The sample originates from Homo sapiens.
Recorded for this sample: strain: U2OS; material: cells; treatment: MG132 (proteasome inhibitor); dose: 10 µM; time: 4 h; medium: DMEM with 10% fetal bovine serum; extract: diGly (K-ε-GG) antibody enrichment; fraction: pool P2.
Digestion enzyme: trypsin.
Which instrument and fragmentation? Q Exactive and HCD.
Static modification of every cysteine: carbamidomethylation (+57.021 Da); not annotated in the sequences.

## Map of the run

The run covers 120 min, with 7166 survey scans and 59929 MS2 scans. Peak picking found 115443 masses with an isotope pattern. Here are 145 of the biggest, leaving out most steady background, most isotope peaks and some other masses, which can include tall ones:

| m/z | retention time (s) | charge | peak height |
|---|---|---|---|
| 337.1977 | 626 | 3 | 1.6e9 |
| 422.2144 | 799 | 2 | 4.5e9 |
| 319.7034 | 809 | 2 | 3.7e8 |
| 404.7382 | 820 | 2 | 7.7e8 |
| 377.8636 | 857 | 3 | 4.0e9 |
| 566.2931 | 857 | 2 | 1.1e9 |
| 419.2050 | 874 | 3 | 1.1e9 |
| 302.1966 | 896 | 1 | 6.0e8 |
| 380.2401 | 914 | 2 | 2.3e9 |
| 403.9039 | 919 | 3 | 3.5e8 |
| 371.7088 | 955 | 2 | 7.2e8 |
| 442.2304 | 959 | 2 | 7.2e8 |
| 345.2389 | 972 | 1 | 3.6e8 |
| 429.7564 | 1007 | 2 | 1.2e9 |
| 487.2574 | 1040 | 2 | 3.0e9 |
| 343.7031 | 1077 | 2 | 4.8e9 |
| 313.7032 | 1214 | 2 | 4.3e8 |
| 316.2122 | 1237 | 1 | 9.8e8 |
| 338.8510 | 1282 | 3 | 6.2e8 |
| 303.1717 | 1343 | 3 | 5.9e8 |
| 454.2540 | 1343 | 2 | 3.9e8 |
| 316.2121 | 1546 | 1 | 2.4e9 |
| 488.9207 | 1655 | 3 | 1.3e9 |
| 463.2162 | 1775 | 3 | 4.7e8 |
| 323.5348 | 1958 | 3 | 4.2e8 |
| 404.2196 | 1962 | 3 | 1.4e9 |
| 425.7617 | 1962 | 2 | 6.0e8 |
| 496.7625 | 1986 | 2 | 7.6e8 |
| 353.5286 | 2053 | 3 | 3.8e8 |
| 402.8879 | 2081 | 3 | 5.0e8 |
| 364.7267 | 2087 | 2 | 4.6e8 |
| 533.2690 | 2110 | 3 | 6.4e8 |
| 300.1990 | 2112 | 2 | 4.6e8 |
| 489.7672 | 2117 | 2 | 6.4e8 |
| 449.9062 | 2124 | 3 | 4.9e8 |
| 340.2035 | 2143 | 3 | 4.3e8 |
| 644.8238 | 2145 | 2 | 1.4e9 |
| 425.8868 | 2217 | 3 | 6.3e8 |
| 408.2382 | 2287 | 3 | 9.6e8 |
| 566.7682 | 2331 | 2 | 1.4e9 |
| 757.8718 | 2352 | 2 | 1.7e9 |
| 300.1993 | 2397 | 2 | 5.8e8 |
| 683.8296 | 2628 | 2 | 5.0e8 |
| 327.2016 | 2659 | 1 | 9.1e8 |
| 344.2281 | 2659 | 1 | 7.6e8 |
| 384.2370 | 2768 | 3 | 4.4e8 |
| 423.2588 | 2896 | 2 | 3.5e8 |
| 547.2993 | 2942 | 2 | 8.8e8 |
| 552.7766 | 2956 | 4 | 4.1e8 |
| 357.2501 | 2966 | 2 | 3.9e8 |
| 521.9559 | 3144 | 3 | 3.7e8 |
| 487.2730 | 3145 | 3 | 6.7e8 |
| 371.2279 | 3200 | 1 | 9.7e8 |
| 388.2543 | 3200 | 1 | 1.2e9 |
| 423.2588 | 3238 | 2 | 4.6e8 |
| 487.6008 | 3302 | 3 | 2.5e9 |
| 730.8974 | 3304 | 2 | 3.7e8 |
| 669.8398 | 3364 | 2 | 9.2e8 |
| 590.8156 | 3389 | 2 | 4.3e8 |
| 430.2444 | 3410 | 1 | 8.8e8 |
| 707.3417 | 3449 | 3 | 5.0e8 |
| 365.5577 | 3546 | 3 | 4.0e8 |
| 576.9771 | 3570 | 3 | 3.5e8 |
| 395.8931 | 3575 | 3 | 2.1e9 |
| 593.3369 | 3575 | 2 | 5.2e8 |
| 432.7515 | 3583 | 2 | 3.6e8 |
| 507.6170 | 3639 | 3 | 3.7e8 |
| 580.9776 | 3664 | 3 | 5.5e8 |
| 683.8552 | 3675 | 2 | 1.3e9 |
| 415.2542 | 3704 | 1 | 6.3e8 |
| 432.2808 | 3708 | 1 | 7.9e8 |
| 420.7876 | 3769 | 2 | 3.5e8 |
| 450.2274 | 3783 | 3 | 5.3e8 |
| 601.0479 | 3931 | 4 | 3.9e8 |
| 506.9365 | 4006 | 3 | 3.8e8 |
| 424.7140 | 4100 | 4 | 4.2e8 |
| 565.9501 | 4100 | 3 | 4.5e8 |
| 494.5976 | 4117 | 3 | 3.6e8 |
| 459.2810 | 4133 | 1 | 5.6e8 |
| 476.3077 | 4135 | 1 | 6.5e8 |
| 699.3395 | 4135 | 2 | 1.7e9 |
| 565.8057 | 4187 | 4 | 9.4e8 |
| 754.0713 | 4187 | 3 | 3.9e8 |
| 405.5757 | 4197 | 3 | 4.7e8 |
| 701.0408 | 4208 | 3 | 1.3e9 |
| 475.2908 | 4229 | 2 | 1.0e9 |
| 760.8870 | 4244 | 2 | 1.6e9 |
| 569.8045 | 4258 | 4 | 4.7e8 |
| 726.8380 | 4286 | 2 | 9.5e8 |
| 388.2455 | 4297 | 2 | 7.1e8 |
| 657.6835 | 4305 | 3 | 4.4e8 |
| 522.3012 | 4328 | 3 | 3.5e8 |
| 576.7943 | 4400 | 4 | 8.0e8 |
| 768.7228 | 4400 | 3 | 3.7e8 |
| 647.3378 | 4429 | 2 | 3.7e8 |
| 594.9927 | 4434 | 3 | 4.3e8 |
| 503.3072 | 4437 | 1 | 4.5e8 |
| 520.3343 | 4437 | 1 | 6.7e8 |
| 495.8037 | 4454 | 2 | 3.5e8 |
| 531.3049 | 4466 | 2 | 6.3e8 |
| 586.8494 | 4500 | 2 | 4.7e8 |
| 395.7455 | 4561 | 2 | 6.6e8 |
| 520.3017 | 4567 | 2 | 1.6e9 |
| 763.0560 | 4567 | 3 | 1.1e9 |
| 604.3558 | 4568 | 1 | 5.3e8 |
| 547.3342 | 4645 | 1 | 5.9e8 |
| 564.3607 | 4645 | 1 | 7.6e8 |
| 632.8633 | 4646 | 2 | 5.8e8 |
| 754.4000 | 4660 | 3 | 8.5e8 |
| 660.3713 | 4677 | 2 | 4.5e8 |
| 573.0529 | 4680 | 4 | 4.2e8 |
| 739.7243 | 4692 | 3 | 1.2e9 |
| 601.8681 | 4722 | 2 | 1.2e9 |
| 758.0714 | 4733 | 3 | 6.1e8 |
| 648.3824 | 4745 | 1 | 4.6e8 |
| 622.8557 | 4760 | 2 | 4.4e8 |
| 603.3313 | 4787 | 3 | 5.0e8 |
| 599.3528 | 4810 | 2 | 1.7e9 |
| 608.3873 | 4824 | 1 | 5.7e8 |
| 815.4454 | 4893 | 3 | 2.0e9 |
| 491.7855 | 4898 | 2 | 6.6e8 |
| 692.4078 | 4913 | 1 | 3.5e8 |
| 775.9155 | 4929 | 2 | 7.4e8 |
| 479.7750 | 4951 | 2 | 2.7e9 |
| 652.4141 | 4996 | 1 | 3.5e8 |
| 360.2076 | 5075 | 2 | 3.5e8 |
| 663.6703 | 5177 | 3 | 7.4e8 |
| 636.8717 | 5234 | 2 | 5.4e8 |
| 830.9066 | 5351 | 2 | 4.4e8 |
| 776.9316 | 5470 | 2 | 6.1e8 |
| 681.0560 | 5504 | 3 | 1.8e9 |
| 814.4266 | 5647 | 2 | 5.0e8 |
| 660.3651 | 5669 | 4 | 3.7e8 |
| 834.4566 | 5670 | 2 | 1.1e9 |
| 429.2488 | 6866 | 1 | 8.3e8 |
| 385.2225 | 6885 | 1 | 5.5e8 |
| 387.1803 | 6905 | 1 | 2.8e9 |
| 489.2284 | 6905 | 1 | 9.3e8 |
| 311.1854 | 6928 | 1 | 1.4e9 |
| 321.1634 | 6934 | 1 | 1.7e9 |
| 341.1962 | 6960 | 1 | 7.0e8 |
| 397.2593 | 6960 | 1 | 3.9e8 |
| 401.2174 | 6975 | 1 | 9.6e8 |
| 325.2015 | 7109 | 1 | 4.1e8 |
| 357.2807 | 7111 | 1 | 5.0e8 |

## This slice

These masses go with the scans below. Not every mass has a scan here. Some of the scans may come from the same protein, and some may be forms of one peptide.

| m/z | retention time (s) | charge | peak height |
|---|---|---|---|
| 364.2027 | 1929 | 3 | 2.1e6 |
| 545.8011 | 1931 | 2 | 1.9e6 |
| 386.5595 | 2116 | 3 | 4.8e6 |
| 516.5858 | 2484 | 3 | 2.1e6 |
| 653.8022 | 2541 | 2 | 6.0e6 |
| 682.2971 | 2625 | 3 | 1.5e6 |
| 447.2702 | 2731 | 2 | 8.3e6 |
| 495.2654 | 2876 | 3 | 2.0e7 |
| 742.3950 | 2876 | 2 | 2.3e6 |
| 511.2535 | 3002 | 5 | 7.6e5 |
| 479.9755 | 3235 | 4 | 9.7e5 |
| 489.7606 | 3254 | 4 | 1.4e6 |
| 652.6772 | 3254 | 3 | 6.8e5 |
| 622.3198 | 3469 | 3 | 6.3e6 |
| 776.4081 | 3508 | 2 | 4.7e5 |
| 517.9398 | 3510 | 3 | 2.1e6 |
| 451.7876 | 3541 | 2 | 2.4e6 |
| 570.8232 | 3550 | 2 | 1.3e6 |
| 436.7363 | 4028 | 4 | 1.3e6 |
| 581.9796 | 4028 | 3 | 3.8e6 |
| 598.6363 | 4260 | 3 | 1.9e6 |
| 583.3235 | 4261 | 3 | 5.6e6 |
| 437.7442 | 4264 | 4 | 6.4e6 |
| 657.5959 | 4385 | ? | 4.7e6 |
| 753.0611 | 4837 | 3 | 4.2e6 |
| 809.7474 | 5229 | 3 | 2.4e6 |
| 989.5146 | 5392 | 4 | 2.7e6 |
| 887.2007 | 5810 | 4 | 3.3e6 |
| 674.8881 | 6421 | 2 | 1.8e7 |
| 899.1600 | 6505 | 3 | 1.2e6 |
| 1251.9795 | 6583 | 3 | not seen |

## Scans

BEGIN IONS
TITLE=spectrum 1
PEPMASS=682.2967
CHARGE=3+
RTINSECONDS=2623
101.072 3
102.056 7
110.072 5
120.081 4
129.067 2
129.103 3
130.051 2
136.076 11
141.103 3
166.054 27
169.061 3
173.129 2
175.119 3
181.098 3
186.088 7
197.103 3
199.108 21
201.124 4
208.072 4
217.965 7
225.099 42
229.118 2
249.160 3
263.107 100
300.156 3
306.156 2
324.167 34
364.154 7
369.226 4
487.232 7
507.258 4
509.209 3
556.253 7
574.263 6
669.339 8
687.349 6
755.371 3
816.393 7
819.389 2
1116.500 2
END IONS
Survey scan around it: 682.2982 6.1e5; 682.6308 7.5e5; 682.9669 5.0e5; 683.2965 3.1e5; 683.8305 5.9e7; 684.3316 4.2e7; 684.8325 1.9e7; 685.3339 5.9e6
Candidates, best first:
1. SHVYSLEGQDCK[GG]YTPM[Oxidation] (prob. 99%)
Assigned peaks: y1 at 166.054, y2 at 263.107, y3 at 364.154, b2 at 225.099, b3 at 324.167, b4 at 487.232, b5 at 574.263, b6 at 687.349, b7 at 816.393, b10 at 1116.500, y2-64 at 199.108, y3-64 at 300.156, y4-18 at 509.209, b3-18 at 306.156, b5-18 at 556.253, b6-18 at 669.339, a2 at 197.103, internal-SL-28 at 173.129, internal-GQ at 186.088, internal-SL at 201.124, internal-K[GG]YT at 507.258, Imm-Q at 101.072, Imm-E at 102.056, Imm-H at 110.072, Imm-Y at 136.076

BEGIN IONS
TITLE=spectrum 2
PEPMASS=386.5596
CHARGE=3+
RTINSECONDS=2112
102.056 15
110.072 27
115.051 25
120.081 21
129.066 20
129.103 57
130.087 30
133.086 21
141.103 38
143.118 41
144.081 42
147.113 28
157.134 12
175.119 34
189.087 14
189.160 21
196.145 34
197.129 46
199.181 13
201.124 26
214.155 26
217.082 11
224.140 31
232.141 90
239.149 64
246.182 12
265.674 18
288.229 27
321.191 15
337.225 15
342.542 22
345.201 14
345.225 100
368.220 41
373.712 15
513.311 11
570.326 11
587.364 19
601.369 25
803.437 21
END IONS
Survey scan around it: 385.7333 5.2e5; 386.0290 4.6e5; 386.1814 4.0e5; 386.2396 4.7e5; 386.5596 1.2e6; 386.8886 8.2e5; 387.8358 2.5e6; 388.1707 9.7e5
Candidates, best first:
1. QIISEK[GG]LGR (prob. 99%)
Assigned peaks: y1 at 175.119, y2 at 232.141, y3 at 345.225, y4 at 587.364, y6 at 803.437, b2-18 at 224.140, b3-18 at 337.225, a2 at 214.155, Imm-E at 102.056

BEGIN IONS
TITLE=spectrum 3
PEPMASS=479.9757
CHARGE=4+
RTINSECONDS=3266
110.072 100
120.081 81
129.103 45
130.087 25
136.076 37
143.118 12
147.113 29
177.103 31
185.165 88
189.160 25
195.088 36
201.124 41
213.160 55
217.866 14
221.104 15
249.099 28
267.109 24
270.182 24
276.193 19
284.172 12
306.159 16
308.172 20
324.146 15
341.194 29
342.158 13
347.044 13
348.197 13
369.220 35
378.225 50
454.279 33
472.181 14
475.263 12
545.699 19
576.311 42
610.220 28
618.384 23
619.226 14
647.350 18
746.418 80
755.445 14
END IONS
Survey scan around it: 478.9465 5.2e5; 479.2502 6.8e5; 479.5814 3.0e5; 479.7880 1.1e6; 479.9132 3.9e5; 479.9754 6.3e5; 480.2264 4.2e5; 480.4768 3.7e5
Candidates, best first:
1. EHCYSFHM[Oxidation]ELLLGHK (prob. 90%)
Assigned peaks: y1 at 147.113, y2 at 284.172, y3 at 341.194, y4 at 454.279, b2 at 267.109, b9^2 at 619.226, y1-18 at 129.103, y1-17 at 130.087, b2-18 at 249.099, b7-18^2 at 472.181, b8-18^2 at 545.699, b9-18^2 at 610.220, internal-LGH at 308.172, Imm-H at 110.072, Imm-F at 120.081, Imm-Y at 136.076

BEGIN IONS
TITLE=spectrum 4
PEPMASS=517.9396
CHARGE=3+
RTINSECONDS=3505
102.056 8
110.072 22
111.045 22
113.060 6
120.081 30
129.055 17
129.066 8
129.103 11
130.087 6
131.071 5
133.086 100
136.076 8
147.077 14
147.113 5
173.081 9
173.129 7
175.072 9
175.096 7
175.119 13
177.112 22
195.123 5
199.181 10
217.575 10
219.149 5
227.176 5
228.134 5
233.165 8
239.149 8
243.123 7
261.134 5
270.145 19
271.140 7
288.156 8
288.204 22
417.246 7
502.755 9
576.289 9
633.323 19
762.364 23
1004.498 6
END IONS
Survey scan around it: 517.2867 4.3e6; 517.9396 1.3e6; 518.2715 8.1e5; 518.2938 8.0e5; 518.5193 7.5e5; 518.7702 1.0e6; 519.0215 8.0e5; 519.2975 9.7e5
Candidates, best first:
1. SSLLFK[GG]ESEEIR (prob. 99%)
Assigned peaks: y1 at 175.119, y2 at 288.204, y3 at 417.246, y5 at 633.323, y6 at 762.364, y7 at 1004.498, y7^2 at 502.755, y8^2 at 576.289, b2 at 175.072, b3 at 288.156, b3-18 at 270.145, a2 at 147.077, Imm-E at 102.056, Imm-F at 120.081

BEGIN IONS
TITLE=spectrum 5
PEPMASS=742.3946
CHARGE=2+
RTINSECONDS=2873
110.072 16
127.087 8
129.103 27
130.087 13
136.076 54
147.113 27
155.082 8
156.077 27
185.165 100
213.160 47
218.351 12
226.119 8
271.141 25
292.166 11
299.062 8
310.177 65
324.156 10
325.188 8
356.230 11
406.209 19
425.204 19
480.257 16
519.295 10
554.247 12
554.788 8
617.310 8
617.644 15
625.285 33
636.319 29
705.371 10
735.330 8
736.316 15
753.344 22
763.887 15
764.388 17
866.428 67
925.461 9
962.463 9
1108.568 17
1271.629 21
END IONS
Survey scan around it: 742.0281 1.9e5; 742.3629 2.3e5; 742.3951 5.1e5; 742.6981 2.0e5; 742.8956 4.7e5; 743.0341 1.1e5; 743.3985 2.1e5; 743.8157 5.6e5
Candidates, best first:
1. LVYK[GG]LQAEDYK (prob. 99%)
Assigned peaks: y1 at 147.113, y2 at 310.177, y3 at 425.204, y4 at 554.247, y5 at 625.285, y6 at 753.344, y7 at 866.428, y8 at 1108.568, y8^2 at 554.788, y9 at 1271.629, y9^2 at 636.319, b2 at 213.160, y1-18 at 129.103, y1-17 at 130.087, y2-18 at 292.166, y6-18 at 735.330, y6-17 at 736.316, a2 at 185.165, internal-K[GG]L at 356.230, internal-YK[GG] at 406.209, internal-YK[GG]L at 519.295, Imm-Y at 136.076

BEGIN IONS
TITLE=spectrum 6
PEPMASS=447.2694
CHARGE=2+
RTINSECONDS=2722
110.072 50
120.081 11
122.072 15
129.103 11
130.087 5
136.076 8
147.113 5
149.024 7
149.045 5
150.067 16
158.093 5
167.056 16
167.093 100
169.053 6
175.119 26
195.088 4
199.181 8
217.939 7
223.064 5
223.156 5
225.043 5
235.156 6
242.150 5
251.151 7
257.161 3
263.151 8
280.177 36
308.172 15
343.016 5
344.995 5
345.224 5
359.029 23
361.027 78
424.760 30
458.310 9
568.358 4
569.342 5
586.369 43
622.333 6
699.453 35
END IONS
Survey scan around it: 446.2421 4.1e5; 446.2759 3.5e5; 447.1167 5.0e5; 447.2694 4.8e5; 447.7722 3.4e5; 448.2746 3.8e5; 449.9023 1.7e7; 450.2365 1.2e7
Candidates, best first: unidentified

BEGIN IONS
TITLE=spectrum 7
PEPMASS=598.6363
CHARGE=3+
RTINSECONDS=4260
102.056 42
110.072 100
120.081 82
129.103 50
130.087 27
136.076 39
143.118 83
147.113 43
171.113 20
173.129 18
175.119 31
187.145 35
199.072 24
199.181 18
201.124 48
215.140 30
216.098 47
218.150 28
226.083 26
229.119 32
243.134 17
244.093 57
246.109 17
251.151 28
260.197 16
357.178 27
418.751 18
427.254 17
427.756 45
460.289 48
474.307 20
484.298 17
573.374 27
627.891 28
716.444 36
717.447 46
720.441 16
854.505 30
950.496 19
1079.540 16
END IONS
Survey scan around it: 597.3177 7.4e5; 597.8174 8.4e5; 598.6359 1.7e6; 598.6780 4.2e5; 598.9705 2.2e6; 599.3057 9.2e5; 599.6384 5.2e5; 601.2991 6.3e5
Candidates, best first:
1. NEISGTLEDDFLK[GG]AK (prob. 99%)
Assigned peaks: y1 at 147.113, y2 at 218.150, y3 at 460.289, y4 at 573.374, y5 at 720.441, y7 at 950.496, y8 at 1079.540, b2 at 244.093, b3 at 357.178, y1-18 at 129.103, y1-17 at 130.087, y2-17 at 201.124, b2-18 at 226.083, a2 at 216.098, internal-SGT at 246.109, Imm-E at 102.056, Imm-F at 120.081

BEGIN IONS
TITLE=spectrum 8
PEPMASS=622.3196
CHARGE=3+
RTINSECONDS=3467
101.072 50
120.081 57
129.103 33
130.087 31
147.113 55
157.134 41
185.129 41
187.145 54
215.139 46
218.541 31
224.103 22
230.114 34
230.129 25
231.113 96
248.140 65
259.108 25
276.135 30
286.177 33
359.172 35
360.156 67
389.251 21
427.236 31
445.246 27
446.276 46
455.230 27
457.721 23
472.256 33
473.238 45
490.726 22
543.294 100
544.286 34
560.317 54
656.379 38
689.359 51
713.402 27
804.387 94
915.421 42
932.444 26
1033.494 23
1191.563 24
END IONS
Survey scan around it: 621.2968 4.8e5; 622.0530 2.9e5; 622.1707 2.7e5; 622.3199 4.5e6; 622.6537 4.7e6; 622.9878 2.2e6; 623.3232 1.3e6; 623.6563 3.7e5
Candidates, best first:
1. QFTLALGTTQDENGK[GG]K (prob. 99%)
Assigned peaks: y1 at 147.113, y2 at 389.251, y3 at 446.276, y4 at 560.317, y5 at 689.359, y6 at 804.387, y7 at 932.444, y8 at 1033.494, y10 at 1191.563, b2 at 276.135, y1-18 at 129.103, y1-17 at 130.087, y7-17 at 915.421, y7-18^2 at 457.721, b2-17 at 259.108, b3-18 at 359.172, b3-17 at 360.156, b4-18 at 472.256, b4-17 at 473.238, b5-18 at 543.294, b6-18 at 656.379, b7-18 at 713.402, a1 at 101.072, a2 at 248.140, internal-LA-28 at 157.134, internal-LA at 185.129, internal-TL-28 at 187.145, internal-TL at 215.139, internal-TQ at 230.114, internal-TLA at 286.177, Imm-F at 120.081

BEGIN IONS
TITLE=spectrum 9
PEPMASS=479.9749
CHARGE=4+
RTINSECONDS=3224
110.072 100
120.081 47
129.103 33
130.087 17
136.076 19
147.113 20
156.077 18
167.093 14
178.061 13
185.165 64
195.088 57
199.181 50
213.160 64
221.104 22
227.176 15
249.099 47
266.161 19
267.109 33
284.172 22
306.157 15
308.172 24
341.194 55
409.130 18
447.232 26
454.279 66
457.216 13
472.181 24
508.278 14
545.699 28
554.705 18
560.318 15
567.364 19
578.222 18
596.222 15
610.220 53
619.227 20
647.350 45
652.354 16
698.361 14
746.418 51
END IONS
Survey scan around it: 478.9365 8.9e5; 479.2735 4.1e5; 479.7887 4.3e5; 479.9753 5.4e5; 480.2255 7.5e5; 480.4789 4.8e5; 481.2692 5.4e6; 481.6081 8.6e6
The same precursor as scan 3. Shared peaks include that scan's b2, b9^2, y1, y2, y3 and y4.
Candidates, best first:
1. EHCYSFHM[Oxidation]ELLLGHK (prob. 99%)
Assigned peaks: y1 at 147.113, y2 at 284.172, y3 at 341.194, y4 at 454.279, y5 at 567.364, b2 at 267.109, b8^2 at 554.705, b9^2 at 619.227, y1-18 at 129.103, y1-17 at 130.087, y2-18 at 266.161, b2-18 at 249.099, b3-18 at 409.130, b7-18^2 at 472.181, b8-18^2 at 545.699, b9-18^2 at 610.220, internal-GH-28 at 167.093, internal-GH at 195.088, internal-LL-28 at 199.181, internal-LL at 227.176, internal-LGH at 308.172, Imm-H at 110.072, Imm-F at 120.081, Imm-Y at 136.076

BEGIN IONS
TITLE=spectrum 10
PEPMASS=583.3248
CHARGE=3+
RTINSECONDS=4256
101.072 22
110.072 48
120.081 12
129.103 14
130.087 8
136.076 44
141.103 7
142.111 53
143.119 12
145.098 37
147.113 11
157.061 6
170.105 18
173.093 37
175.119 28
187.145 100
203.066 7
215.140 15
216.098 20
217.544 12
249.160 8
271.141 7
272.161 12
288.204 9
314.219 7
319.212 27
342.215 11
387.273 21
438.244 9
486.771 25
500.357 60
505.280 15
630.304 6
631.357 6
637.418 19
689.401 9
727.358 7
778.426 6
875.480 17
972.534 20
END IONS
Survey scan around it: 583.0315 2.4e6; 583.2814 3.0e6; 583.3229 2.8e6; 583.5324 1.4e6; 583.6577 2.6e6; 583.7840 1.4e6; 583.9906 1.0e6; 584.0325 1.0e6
Candidates, best first:
1. TAVYK[GG]VPPFTFHVK (prob. 99%)
Assigned peaks: y1 at 147.113, y5 at 631.357, y6 at 778.426, y7 at 875.480, y7^2 at 438.244, y8 at 972.534, y8^2 at 486.771, b2 at 173.093, b3 at 272.161, y1-18 at 129.103, y1-17 at 130.087, a2 at 145.098, internal-VYK[GG] at 505.280, internal-PFTFH at 630.304, internal-PPFTFH at 727.358, Imm-H at 110.072, Imm-F at 120.081, Imm-Y at 136.076

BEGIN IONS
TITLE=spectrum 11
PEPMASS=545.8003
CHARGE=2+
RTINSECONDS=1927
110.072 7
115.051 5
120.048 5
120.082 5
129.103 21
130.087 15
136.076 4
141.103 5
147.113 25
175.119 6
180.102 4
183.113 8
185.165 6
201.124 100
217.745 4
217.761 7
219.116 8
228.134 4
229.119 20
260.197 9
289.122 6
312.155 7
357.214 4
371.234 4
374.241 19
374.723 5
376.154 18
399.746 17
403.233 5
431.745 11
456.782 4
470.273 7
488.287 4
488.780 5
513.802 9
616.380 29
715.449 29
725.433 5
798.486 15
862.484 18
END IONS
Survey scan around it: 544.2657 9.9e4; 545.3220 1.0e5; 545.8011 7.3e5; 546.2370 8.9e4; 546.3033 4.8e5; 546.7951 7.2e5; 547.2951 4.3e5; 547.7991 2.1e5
Candidates, best first:
1. DLM[Oxidation]VK[GG]NIK (prob. 99%)
Assigned peaks: y1 at 147.113, y2 at 260.197, y3 at 374.241, y4 at 616.380, y5 at 715.449, y6 at 862.484, y6^2 at 431.745, y7^2 at 488.287, b2 at 229.119, b3 at 376.154, y1-18 at 129.103, y1-17 at 130.087, y3-17 at 357.214, y6-64 at 798.486, y6-64^2 at 399.746, b3-64 at 312.155, a2 at 201.124, precursor-64^2 at 513.802, internal-NI at 228.134, internal-K[GG]NI at 470.273

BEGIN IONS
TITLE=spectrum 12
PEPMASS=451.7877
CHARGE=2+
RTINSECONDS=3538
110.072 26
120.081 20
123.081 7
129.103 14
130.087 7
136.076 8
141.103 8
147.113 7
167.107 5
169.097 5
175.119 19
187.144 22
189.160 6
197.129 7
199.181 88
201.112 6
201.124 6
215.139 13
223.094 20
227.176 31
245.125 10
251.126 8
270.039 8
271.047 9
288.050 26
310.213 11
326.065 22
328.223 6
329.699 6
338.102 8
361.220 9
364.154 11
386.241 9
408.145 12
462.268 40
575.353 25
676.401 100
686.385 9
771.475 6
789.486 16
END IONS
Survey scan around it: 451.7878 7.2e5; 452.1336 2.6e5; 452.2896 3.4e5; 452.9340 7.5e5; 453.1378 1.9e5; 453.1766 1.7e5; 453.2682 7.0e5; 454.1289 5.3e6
Candidates, best first:
1. ILTITVSR (prob. 90%)
Assigned peaks: y1 at 175.119, y3 at 361.220, y4 at 462.268, y5 at 575.353, y6 at 676.401, y7 at 789.486, b2 at 227.176, b3 at 328.223, y2-17 at 245.125, y6-18^2 at 329.699, y7-18 at 771.475, y7-18^2 at 386.241, b3-18 at 310.213, a2 at 199.181, internal-LT-28 at 187.144, internal-LT-18 at 197.129, internal-TV at 201.124, internal-LT at 215.139

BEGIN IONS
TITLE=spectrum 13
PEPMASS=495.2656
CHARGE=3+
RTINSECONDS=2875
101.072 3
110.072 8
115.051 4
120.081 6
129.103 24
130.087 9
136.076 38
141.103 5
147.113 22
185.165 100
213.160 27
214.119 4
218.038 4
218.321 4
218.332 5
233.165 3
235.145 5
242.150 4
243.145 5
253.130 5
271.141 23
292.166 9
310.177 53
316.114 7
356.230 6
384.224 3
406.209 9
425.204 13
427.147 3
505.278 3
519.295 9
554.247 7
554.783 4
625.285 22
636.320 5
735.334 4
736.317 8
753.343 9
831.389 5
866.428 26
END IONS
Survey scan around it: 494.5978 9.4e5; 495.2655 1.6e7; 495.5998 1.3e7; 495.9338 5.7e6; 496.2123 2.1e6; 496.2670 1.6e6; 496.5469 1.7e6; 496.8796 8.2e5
Same neutral mass as scan 5, at another charge and at about the same time. Shared peaks include scan 5's y2, y3, y4, y5, y6, y7, y8^2 and y9^2.
Candidates, best first:
1. LVYK[GG]LQAEDYK (prob. 99%)
Assigned peaks: y1 at 147.113, y2 at 310.177, y3 at 425.204, y4 at 554.247, y5 at 625.285, y6 at 753.343, y7 at 866.428, y8^2 at 554.783, y9^2 at 636.320, b2 at 213.160, y1-18 at 129.103, y1-17 at 130.087, y2-18 at 292.166, y6-18 at 735.334, y6-17 at 736.317, a2 at 185.165, internal-LQ at 242.150, internal-AED at 316.114, internal-K[GG]L at 356.230, internal-YK[GG] at 406.209, internal-VYK[GG] at 505.278, internal-YK[GG]L at 519.295, Imm-Q at 101.072, Imm-Y at 136.076

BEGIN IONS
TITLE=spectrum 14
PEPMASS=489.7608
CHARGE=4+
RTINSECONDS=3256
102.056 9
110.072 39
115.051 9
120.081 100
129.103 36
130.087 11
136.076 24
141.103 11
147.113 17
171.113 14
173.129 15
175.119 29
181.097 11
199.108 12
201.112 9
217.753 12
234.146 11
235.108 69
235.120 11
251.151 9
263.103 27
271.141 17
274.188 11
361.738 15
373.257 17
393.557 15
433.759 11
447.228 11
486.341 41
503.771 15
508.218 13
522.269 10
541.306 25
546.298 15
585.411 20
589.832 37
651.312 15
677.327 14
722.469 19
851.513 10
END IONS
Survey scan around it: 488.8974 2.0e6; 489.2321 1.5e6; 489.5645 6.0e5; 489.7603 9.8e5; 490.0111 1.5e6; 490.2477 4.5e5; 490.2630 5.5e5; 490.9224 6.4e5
Candidates, best first:
1. AK[GG]ESFTPTEEHVLVVR (prob. 99%)
Assigned peaks: y1 at 175.119, y2 at 274.188, y3 at 373.257, y4 at 486.341, y5 at 585.411, y6 at 722.469, y6^2 at 361.738, y7 at 851.513, y9^2 at 541.306, y10^2 at 589.832, y10^3 at 393.557, b5 at 677.327, internal-TP-28 at 171.113, internal-TP-18 at 181.097, internal-TP at 199.108, internal-SF at 235.108, internal-FTPT at 447.228, Imm-E at 102.056, Imm-H at 110.072, Imm-F at 120.081

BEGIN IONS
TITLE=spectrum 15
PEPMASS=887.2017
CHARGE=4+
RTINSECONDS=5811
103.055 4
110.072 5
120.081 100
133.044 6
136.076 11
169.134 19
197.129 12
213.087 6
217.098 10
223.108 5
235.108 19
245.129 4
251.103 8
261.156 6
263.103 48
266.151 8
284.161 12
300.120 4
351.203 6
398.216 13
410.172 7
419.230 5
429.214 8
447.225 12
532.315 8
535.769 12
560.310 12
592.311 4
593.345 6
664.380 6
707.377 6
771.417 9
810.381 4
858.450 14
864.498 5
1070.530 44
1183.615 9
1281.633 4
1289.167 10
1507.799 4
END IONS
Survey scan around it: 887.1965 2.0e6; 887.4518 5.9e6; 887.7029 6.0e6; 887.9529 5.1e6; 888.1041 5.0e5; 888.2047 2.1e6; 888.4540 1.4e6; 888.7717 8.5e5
Candidates, best first:
1. FDFPVSYLPGPVK[GG]ASIQECILPDSPLYHNK (prob. 90%)
Assigned peaks: y2 at 261.156, y3 at 398.216, y6 at 771.417, y7 at 858.450, y9 at 1070.530, y9^2 at 535.769, y10 at 1183.615, y10^2 at 592.311, y22^2 at 1289.167, b2 at 263.103, b3 at 410.172, a2 at 235.108, internal-PV-28 at 169.134, internal-PV at 197.129, internal-PD at 213.087, internal-SY-28 at 223.108, internal-FP at 245.129, internal-SY at 251.103, internal-PVS-18 at 266.151, internal-PVS at 284.161, internal-PDS at 300.120, internal-PGPV at 351.203, internal-PVSY at 447.225, internal-PVSYL at 560.310, internal-PGPVK[GG] at 593.345, internal-PGPVK[GG]A at 664.380, Imm-H at 110.072, Imm-F at 120.081, Imm-C(cam) at 133.044, Imm-Y at 136.076

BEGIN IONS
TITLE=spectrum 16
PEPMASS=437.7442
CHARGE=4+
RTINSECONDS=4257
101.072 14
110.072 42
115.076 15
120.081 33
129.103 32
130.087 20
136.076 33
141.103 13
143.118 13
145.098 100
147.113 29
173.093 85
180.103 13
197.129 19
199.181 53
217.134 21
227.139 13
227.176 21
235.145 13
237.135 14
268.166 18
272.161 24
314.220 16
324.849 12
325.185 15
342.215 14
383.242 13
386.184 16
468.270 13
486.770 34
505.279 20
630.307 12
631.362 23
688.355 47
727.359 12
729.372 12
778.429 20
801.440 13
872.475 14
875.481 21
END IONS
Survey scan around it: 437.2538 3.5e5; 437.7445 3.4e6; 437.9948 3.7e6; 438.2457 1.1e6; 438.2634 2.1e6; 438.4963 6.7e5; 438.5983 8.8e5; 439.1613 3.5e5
The same neutral mass as scan 10, at another charge and at about the same time. Recurring here: that scan's b2, b3, y1, y5, y6, y7 and y8^2.
Candidates, best first:
1. TAVYK[GG]VPPFTFHVK (prob. 99%)
Assigned peaks: y1 at 147.113, y3 at 383.242, y5 at 631.362, y6 at 778.429, y7 at 875.481, y8^2 at 486.770, y8^3 at 324.849, b2 at 173.093, b3 at 272.161, y1-18 at 129.103, y1-17 at 130.087, a2 at 145.098, internal-VP at 197.129, internal-HV at 237.135, internal-K[GG]V-28 at 314.220, internal-K[GG]V at 342.215, internal-TFH at 386.184, internal-VYK[GG] at 505.279, internal-PFTFH at 630.307, internal-PPFTFH at 727.359, internal-PFTFHV at 729.372, Imm-H at 110.072, Imm-F at 120.081, Imm-Y at 136.076, y8^3 M+1 at 325.185
Probably co-isolated: LLLTAIGYGHVR, 3+, precursor 438.26. Ions: b2 at 227.176, y4 at 468.270, y6 at 688.355, y7 at 801.440, y8 at 872.475

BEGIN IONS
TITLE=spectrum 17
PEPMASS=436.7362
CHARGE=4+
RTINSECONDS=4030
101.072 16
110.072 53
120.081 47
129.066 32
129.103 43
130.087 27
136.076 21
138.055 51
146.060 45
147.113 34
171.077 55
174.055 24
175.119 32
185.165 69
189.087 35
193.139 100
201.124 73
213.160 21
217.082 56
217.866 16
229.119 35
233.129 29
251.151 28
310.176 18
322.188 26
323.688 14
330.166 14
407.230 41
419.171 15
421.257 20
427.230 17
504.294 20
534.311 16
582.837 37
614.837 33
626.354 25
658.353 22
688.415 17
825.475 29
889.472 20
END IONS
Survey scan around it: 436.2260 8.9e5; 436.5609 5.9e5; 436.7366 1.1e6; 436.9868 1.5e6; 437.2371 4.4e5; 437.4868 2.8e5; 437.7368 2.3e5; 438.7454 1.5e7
Candidates, best first:
1. TDLVSPK[GG]HALM[Oxidation]VFR (prob. 99%)
Assigned peaks: y1 at 175.119, y2 at 322.188, y3 at 421.257, y7 at 889.472, y9^2 at 614.837, y10^2 at 658.353, b2 at 217.082, b3 at 330.166, y4-64 at 504.294, y6-64 at 688.415, y7-64 at 825.475, y9-64^2 at 582.837, y10-64^2 at 626.354, a2 at 189.087, internal-SPK[GG] at 427.230, Imm-H at 110.072, Imm-F at 120.081

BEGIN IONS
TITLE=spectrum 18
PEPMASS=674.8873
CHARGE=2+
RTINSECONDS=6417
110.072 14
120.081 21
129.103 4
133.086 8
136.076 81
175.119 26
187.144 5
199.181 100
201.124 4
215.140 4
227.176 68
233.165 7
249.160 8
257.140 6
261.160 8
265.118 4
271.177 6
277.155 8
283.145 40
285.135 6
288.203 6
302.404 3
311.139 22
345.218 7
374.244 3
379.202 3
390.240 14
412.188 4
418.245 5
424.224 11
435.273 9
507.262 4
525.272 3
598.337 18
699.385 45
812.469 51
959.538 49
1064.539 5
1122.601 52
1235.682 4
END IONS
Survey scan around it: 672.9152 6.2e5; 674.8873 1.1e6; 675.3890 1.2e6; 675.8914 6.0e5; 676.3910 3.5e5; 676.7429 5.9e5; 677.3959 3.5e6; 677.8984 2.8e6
Candidates, best first:
1. LLYFLTYFIR (prob. 99%)
Assigned peaks: y1 at 175.119, y2 at 288.203, y3 at 435.273, y4 at 598.337, y5 at 699.385, y6 at 812.469, y7 at 959.538, y8 at 1122.601, y9 at 1235.682, b2 at 227.176, b3 at 390.240, y2-17 at 271.177, y3-17 at 418.245, a2 at 199.181, internal-LT-28 at 187.144, internal-LT at 215.140, internal-FL-28 at 233.165, internal-LY-28 at 249.160, internal-FL at 261.160, internal-TY at 265.118, internal-LY at 277.155, internal-YF-28 at 283.145, internal-YF at 311.139, internal-TYF at 412.188, internal-LYF at 424.224, internal-YFLT at 525.272, Imm-F at 120.081, Imm-Y at 136.076

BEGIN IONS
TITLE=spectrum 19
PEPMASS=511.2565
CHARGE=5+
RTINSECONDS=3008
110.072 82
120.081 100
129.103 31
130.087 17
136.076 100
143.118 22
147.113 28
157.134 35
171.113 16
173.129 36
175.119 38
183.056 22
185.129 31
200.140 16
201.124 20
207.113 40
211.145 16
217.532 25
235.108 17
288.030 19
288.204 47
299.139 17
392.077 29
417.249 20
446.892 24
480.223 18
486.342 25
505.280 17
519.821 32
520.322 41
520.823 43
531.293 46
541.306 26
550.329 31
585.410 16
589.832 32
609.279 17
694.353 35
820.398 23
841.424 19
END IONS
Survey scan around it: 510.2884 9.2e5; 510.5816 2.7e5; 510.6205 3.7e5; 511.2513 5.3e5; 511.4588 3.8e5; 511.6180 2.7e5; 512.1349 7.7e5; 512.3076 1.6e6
Against scan 14, this peptide measures about 596.23 Da heavier. Shared peaks include scan 14's y1, y4, y5, y9^2 and y10^2.
Candidates, best first:
1. M[Oxidation]QSPHAK[GG]ESFTPTEEHVLVVR (prob. 90%)
Assigned peaks: y1 at 175.119, y4 at 486.342, y5 at 585.410, y9^2 at 541.306, y10^2 at 589.832, Imm-H at 110.072, Imm-F at 120.081

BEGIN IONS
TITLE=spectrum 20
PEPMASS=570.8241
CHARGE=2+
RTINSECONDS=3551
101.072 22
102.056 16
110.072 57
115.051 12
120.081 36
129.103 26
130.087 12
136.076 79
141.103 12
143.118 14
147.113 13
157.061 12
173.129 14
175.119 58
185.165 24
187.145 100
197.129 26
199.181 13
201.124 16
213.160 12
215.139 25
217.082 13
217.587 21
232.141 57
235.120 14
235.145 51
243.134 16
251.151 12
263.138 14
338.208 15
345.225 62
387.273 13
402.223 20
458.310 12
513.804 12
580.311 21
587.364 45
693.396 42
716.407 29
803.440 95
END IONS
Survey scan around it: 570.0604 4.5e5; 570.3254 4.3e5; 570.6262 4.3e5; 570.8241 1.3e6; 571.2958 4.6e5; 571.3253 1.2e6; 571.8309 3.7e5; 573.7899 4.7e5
Against scan 2, this peptide measures about 17.02 Da lighter. Shared peaks include that scan's y1, y2, y3, y4 and y6.
Candidates, best first:
1. [Gln->pyro-Glu]-QIISEK[GG]LGR (prob. 99%)
Assigned peaks: y1 at 175.119, y2 at 232.141, y3 at 345.225, y4 at 587.364, y5 at 716.407, y6 at 803.440, y6^2 at 402.223, b3 at 338.208, a2 at 197.129, Imm-Q at 101.072, Imm-E at 102.056

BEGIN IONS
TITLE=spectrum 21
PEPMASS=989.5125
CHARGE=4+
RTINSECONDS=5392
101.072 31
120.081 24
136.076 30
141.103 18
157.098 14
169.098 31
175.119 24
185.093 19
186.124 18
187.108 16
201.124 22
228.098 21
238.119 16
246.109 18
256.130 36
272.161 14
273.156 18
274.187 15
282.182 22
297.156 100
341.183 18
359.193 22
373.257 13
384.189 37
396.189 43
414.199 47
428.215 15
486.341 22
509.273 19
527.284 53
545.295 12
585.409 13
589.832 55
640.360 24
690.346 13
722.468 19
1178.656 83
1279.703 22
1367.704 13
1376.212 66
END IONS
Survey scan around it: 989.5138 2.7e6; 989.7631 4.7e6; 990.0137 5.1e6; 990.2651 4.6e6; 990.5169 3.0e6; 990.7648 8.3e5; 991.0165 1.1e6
Candidates, best first:
1. LSVSSALYSPAQPSLQALHAYQESFTPTEEHVLVVR (prob. 90%)
Assigned peaks: y1 at 175.119, y2 at 274.187, y3 at 373.257, y4 at 486.341, y5 at 585.409, y6 at 722.468, y10 at 1178.656, y10^2 at 589.832, y11 at 1279.703, y11^2 at 640.360, y24^2 at 1376.212, b2 at 201.124, b6 at 545.295, y24-17^2 at 1367.704, b3-18 at 282.182, b6-18 at 527.284, internal-PA-28 at 141.103, internal-SP-28 at 157.098, internal-PA at 169.098, internal-SP at 185.093, internal-SV at 187.108, internal-SSA-18 at 228.098, internal-SPA-18 at 238.119, internal-SSA at 246.109, internal-SPA at 256.130, internal-SAL at 272.161, internal-PAQ at 297.156, internal-SSAL at 359.193, internal-SPAQ at 384.189, Imm-Q at 101.072, Imm-F at 120.081, Imm-Y at 136.076

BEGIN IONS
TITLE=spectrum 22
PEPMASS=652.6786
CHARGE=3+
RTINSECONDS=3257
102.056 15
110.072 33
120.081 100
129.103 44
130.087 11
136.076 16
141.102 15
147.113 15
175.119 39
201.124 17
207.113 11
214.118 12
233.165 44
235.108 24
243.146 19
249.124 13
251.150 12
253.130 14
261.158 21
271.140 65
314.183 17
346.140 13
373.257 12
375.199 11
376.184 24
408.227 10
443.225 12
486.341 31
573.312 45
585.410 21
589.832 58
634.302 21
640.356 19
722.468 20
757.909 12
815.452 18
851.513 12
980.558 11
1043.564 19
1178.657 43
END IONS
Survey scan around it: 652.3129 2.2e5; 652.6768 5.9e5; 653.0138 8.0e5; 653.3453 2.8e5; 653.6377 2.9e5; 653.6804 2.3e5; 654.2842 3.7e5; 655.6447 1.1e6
The same neutral mass as scan 14, in a different charge state and at about the same time. Shared peaks include that scan's y1, y3, y4, y5, y6, y7 and y10^2.
Candidates, best first:
1. AK[GG]ESFTPTEEHVLVVR (prob. 99%)
Assigned peaks: y1 at 175.119, y3 at 373.257, y4 at 486.341, y5 at 585.410, y6 at 722.468, y7 at 851.513, y8 at 980.558, y10 at 1178.657, y10^2 at 589.832, y11^2 at 640.356, b2 at 314.183, b3 at 443.225, internal-SF-28 at 207.113, internal-SF at 235.108, internal-FT at 249.124, Imm-E at 102.056, Imm-H at 110.072, Imm-F at 120.081

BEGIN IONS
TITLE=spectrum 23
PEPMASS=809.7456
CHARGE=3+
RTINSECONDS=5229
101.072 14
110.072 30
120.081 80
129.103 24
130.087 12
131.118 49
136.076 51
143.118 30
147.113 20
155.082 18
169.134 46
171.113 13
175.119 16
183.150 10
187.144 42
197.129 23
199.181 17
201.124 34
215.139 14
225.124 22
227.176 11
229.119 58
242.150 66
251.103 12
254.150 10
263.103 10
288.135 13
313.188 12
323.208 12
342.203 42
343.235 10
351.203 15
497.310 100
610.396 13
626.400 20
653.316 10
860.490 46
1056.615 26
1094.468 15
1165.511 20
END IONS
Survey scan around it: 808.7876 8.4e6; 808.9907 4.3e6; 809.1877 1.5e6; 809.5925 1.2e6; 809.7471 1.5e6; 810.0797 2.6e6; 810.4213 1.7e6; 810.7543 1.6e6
Candidates, best first:
1. LQAEDYK[GG]FDFPVSYLPGPVK (prob. 90%)
Assigned peaks: y1 at 147.113, y3 at 343.235, y5 at 497.310, y6 at 610.396, y8 at 860.490, y10 at 1056.615, b2 at 242.150, b3 at 313.188, y1-18 at 129.103, y1-17 at 130.087, b2-17 at 225.124, internal-PG at 155.082, internal-PV-28 at 169.134, internal-PV at 197.129, internal-SY at 251.103, internal-GPV at 254.150, internal-FD at 263.103, internal-PGPV at 351.203, Imm-Q at 101.072, Imm-F at 120.081, Imm-Y at 136.076
Probably co-isolated: DLLIAYYDVDYEK, 2+, precursor 810.40. Ions: b2 at 229.119, b3 at 342.203, y5 at 653.316, y8 at 1094.468, y9 at 1165.511

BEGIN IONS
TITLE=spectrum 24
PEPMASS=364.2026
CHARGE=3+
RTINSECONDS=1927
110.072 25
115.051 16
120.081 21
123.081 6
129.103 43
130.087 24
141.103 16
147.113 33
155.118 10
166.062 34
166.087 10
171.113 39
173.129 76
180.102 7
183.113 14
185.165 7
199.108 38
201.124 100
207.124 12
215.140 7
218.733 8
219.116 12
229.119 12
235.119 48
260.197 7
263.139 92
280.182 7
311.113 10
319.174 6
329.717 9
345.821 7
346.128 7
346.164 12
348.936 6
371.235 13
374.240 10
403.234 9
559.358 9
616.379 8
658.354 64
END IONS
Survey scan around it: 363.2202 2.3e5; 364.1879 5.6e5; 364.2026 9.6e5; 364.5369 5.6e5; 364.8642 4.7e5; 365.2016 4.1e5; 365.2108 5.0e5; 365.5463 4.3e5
Same neutral mass as scan 11, at another charge and at about the same time. Shared peaks include that scan's b2, y1, y2, y3 and y4.
Candidates, best first:
1. DLM[Oxidation]VK[GG]NIK (prob. 99%)
Assigned peaks: y1 at 147.113, y2 at 260.197, y3 at 374.240, y4 at 616.379, b2 at 229.119, y1-18 at 129.103, y1-17 at 130.087, a2 at 201.124

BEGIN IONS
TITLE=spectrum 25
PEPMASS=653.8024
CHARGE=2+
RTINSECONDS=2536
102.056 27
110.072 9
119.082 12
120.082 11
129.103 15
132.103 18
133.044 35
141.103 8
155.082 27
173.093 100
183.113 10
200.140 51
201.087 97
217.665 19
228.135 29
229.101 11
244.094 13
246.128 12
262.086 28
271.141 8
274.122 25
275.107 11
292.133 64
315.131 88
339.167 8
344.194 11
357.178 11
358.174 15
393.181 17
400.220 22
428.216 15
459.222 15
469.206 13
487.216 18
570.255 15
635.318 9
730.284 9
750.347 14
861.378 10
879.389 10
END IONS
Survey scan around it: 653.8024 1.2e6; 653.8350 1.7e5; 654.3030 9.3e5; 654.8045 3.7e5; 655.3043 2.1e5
Candidates, best first:
1. AENLEDK[GG]TCI (prob. 99%)
Assigned peaks: y1 at 132.103, y2 at 292.133, y3 at 393.181, y4 at 635.318, y5 at 750.347, y6 at 879.389, b2 at 201.087, b3 at 315.131, b4 at 428.216, y2-18 at 274.122, y6-18 at 861.378, a2 at 173.093, a4 at 400.220, internal-NL-28 at 200.140, internal-NL at 228.135, internal-EN at 244.094, internal-TC at 262.086, internal-ENL-18 at 339.167, internal-K[GG]T at 344.194, internal-ENL at 357.178, internal-DK[GG] at 358.174, internal-DK[GG]T at 459.222, internal-EDK[GG]-18 at 469.206, internal-EDK[GG] at 487.216, Imm-E at 102.056, Imm-C(cam) at 133.044

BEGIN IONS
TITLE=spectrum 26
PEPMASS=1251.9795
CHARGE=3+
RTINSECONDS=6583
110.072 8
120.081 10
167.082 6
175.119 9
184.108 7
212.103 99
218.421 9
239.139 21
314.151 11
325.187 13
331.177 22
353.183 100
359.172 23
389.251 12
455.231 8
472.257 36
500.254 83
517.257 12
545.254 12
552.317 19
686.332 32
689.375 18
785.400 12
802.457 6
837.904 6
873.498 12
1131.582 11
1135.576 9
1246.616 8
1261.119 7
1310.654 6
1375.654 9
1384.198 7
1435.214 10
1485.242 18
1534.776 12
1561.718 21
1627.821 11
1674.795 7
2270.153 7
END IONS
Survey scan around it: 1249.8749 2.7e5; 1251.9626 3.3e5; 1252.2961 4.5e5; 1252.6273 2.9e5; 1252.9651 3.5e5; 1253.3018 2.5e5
Candidates, best first: no peptide assigned

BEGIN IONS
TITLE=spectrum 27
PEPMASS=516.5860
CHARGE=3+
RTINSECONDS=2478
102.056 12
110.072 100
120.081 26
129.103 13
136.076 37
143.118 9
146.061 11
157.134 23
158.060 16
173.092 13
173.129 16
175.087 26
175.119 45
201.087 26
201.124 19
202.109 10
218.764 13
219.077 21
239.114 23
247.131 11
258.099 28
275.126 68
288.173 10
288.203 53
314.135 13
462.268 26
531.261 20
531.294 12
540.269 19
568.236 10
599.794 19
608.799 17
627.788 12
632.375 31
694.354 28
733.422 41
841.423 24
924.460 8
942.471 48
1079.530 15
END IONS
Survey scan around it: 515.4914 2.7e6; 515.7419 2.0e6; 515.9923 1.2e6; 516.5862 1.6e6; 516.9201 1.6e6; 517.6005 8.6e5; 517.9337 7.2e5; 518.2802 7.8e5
Candidates, best first: not identified

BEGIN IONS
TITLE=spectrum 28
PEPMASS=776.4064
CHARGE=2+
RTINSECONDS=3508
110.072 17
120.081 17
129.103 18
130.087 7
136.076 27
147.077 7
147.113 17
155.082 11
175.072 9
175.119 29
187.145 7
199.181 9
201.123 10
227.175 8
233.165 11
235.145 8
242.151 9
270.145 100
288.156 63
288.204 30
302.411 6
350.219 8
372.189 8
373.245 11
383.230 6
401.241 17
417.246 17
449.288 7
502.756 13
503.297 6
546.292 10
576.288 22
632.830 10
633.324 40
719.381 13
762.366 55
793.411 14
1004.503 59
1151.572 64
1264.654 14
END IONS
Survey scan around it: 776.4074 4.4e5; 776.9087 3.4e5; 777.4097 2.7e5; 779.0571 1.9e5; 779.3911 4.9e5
Same neutral mass as scan 4, in a different charge state and at about the same time. Shared peaks include scan 4's y1, y2, y3, y5, y6, y7, y7^2 and y8^2.
Candidates, best first:
1. SSLLFK[GG]ESEEIR (prob. 99%)
Assigned peaks: y1 at 175.119, y2 at 288.204, y3 at 417.246, y4 at 546.292, y5 at 633.324, y6 at 762.366, y7 at 1004.503, y7^2 at 502.756, y8 at 1151.572, y8^2 at 576.288, y9 at 1264.654, y9^2 at 632.830, b2 at 175.072, b3 at 288.156, b4 at 401.241, b3-18 at 270.145, b4-18 at 383.230, a2 at 147.077, a4 at 373.245, internal-LL-28 at 199.181, internal-SL at 201.123, internal-LL at 227.175, internal-K[GG]E at 372.189, internal-LFK[GG] at 503.297, Imm-F at 120.081

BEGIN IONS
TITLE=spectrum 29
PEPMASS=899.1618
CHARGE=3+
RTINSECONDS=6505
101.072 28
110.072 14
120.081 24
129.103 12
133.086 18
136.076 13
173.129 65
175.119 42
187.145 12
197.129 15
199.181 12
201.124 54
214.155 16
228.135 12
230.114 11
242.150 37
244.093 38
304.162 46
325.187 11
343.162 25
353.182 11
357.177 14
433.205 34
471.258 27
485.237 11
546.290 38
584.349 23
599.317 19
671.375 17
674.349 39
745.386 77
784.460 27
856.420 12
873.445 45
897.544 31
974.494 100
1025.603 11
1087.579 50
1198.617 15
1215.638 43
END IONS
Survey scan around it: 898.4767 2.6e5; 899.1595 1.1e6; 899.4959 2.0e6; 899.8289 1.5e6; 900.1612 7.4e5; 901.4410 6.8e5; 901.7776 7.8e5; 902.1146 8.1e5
Candidates, best first:
1. SLLDK[GG]IIGAVDQIQLTQAQLEER (prob. 99%)
Assigned peaks: y1 at 175.119, y2 at 304.162, y3 at 433.205, y4 at 546.290, y5 at 674.349, y6 at 745.386, y7 at 873.445, y8 at 974.494, y9 at 1087.579, y10 at 1215.638, b2 at 201.124, b5 at 671.375, b6 at 784.460, b7 at 897.544, b9 at 1025.603, y7-17 at 856.420, y10-17 at 1198.617, y10-18^2 at 599.317, a2 at 173.129, internal-QI-28 at 214.155, internal-GAV at 228.135, internal-TQ at 230.114, internal-QI at 242.150, internal-DQ at 244.093, internal-VDQ at 343.162, internal-DQI at 357.177, internal-LDK[GG] at 471.258, internal-DQIQ at 485.237, Imm-Q at 101.072

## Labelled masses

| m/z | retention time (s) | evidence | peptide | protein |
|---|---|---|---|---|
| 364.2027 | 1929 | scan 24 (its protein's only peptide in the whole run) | DLM[Oxidation]VK[GG]NIK | TTLL1 (rests on one peptide) |
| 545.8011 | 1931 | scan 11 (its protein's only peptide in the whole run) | DLM[Oxidation]VK[GG]NIK | TTLL1 (rests on one peptide) |
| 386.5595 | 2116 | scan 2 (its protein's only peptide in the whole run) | QIISEK[GG]LGR | ARFIP1 (rests on one peptide) |
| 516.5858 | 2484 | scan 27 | no label | - |
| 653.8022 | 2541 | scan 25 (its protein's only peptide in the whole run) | AENLEDK[GG]TCI | GINM1 (rests on one peptide) |
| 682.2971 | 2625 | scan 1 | SHVYSLEGQDCK[GG]YTPM[Oxidation] | SMPD4 |
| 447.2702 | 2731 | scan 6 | no label | - |
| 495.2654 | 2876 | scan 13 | LVYK[GG]LQAEDYK | SMPD4 |
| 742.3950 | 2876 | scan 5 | LVYK[GG]LQAEDYK | SMPD4 |
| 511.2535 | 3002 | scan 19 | M[Oxidation]QSPHAK[GG]ESFTPTEEHVLVVR | a variant or close relative of SMPD4 |
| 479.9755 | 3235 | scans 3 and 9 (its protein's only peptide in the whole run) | EHCYSFHM[Oxidation]ELLLGHK | MRC2 (rests on one peptide) |
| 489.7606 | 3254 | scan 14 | AK[GG]ESFTPTEEHVLVVR | a variant or close relative of SMPD4 |
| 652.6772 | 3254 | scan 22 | AK[GG]ESFTPTEEHVLVVR | a variant or close relative of SMPD4 |
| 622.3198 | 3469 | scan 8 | QFTLALGTTQDENGK[GG]K | SMPD4 |
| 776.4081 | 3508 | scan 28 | SSLLFK[GG]ESEEIR | FNIP1 |
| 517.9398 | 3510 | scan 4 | SSLLFK[GG]ESEEIR | FNIP1 |
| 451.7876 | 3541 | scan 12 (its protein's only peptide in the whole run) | ILTITVSR | PWWP2A (rests on one peptide) |
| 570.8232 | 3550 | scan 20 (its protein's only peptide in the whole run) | [Gln->pyro-Glu]-QIISEK[GG]LGR | ARFIP1 (rests on one peptide) |
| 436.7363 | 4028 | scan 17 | TDLVSPK[GG]HALM[Oxidation]VFR | SMPD4 |
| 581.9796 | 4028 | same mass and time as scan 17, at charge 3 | TDLVSPK[GG]HALM[Oxidation]VFR | SMPD4 |
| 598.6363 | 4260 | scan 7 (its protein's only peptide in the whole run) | NEISGTLEDDFLK[GG]AK | NKAPD1 (rests on one peptide) |
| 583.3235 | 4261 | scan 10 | TAVYK[GG]VPPFTFHVK | CAVIN1 |
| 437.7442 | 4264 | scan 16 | TAVYK[GG]VPPFTFHVK | CAVIN1 |
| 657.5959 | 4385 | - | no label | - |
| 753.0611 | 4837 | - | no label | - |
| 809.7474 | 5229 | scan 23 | LQAEDYK[GG]FDFPVSYLPGPVK | SMPD4 |
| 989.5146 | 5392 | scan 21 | LSVSSALYSPAQPSLQALHAYQESFTPTEEHVLVVR | SMPD4 |
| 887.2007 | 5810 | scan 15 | FDFPVSYLPGPVK[GG]ASIQECILPDSPLYHNK | SMPD4 |
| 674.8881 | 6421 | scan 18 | LLYFLTYFIR | FNIP1 |
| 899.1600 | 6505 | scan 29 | SLLDK[GG]IIGAVDQIQLTQAQLEER | CAVIN1 |
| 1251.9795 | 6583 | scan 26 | no label | - |

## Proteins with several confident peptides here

- Scans 1, 5, 8, 13, 14, 15, 17, 19, 21, 22 and 23: 9 peptides of Sphingomyelin phosphodiesterase 4 (SMPD4, Q9NXE4) or of its close relatives.
- Scans 4, 18 and 28: 2 peptides of Folliculin-interacting protein 1 (FNIP1, Q8TF40). These scans cover residues 535-544 and 593-604 of its 1166 residues.
- Scans 10, 16 and 29: 2 peptides of Caveolae-associated protein 1 (CAVIN1, Q6NZI2). These scans cover residues 56-78 and 313-326 of its 390 residues.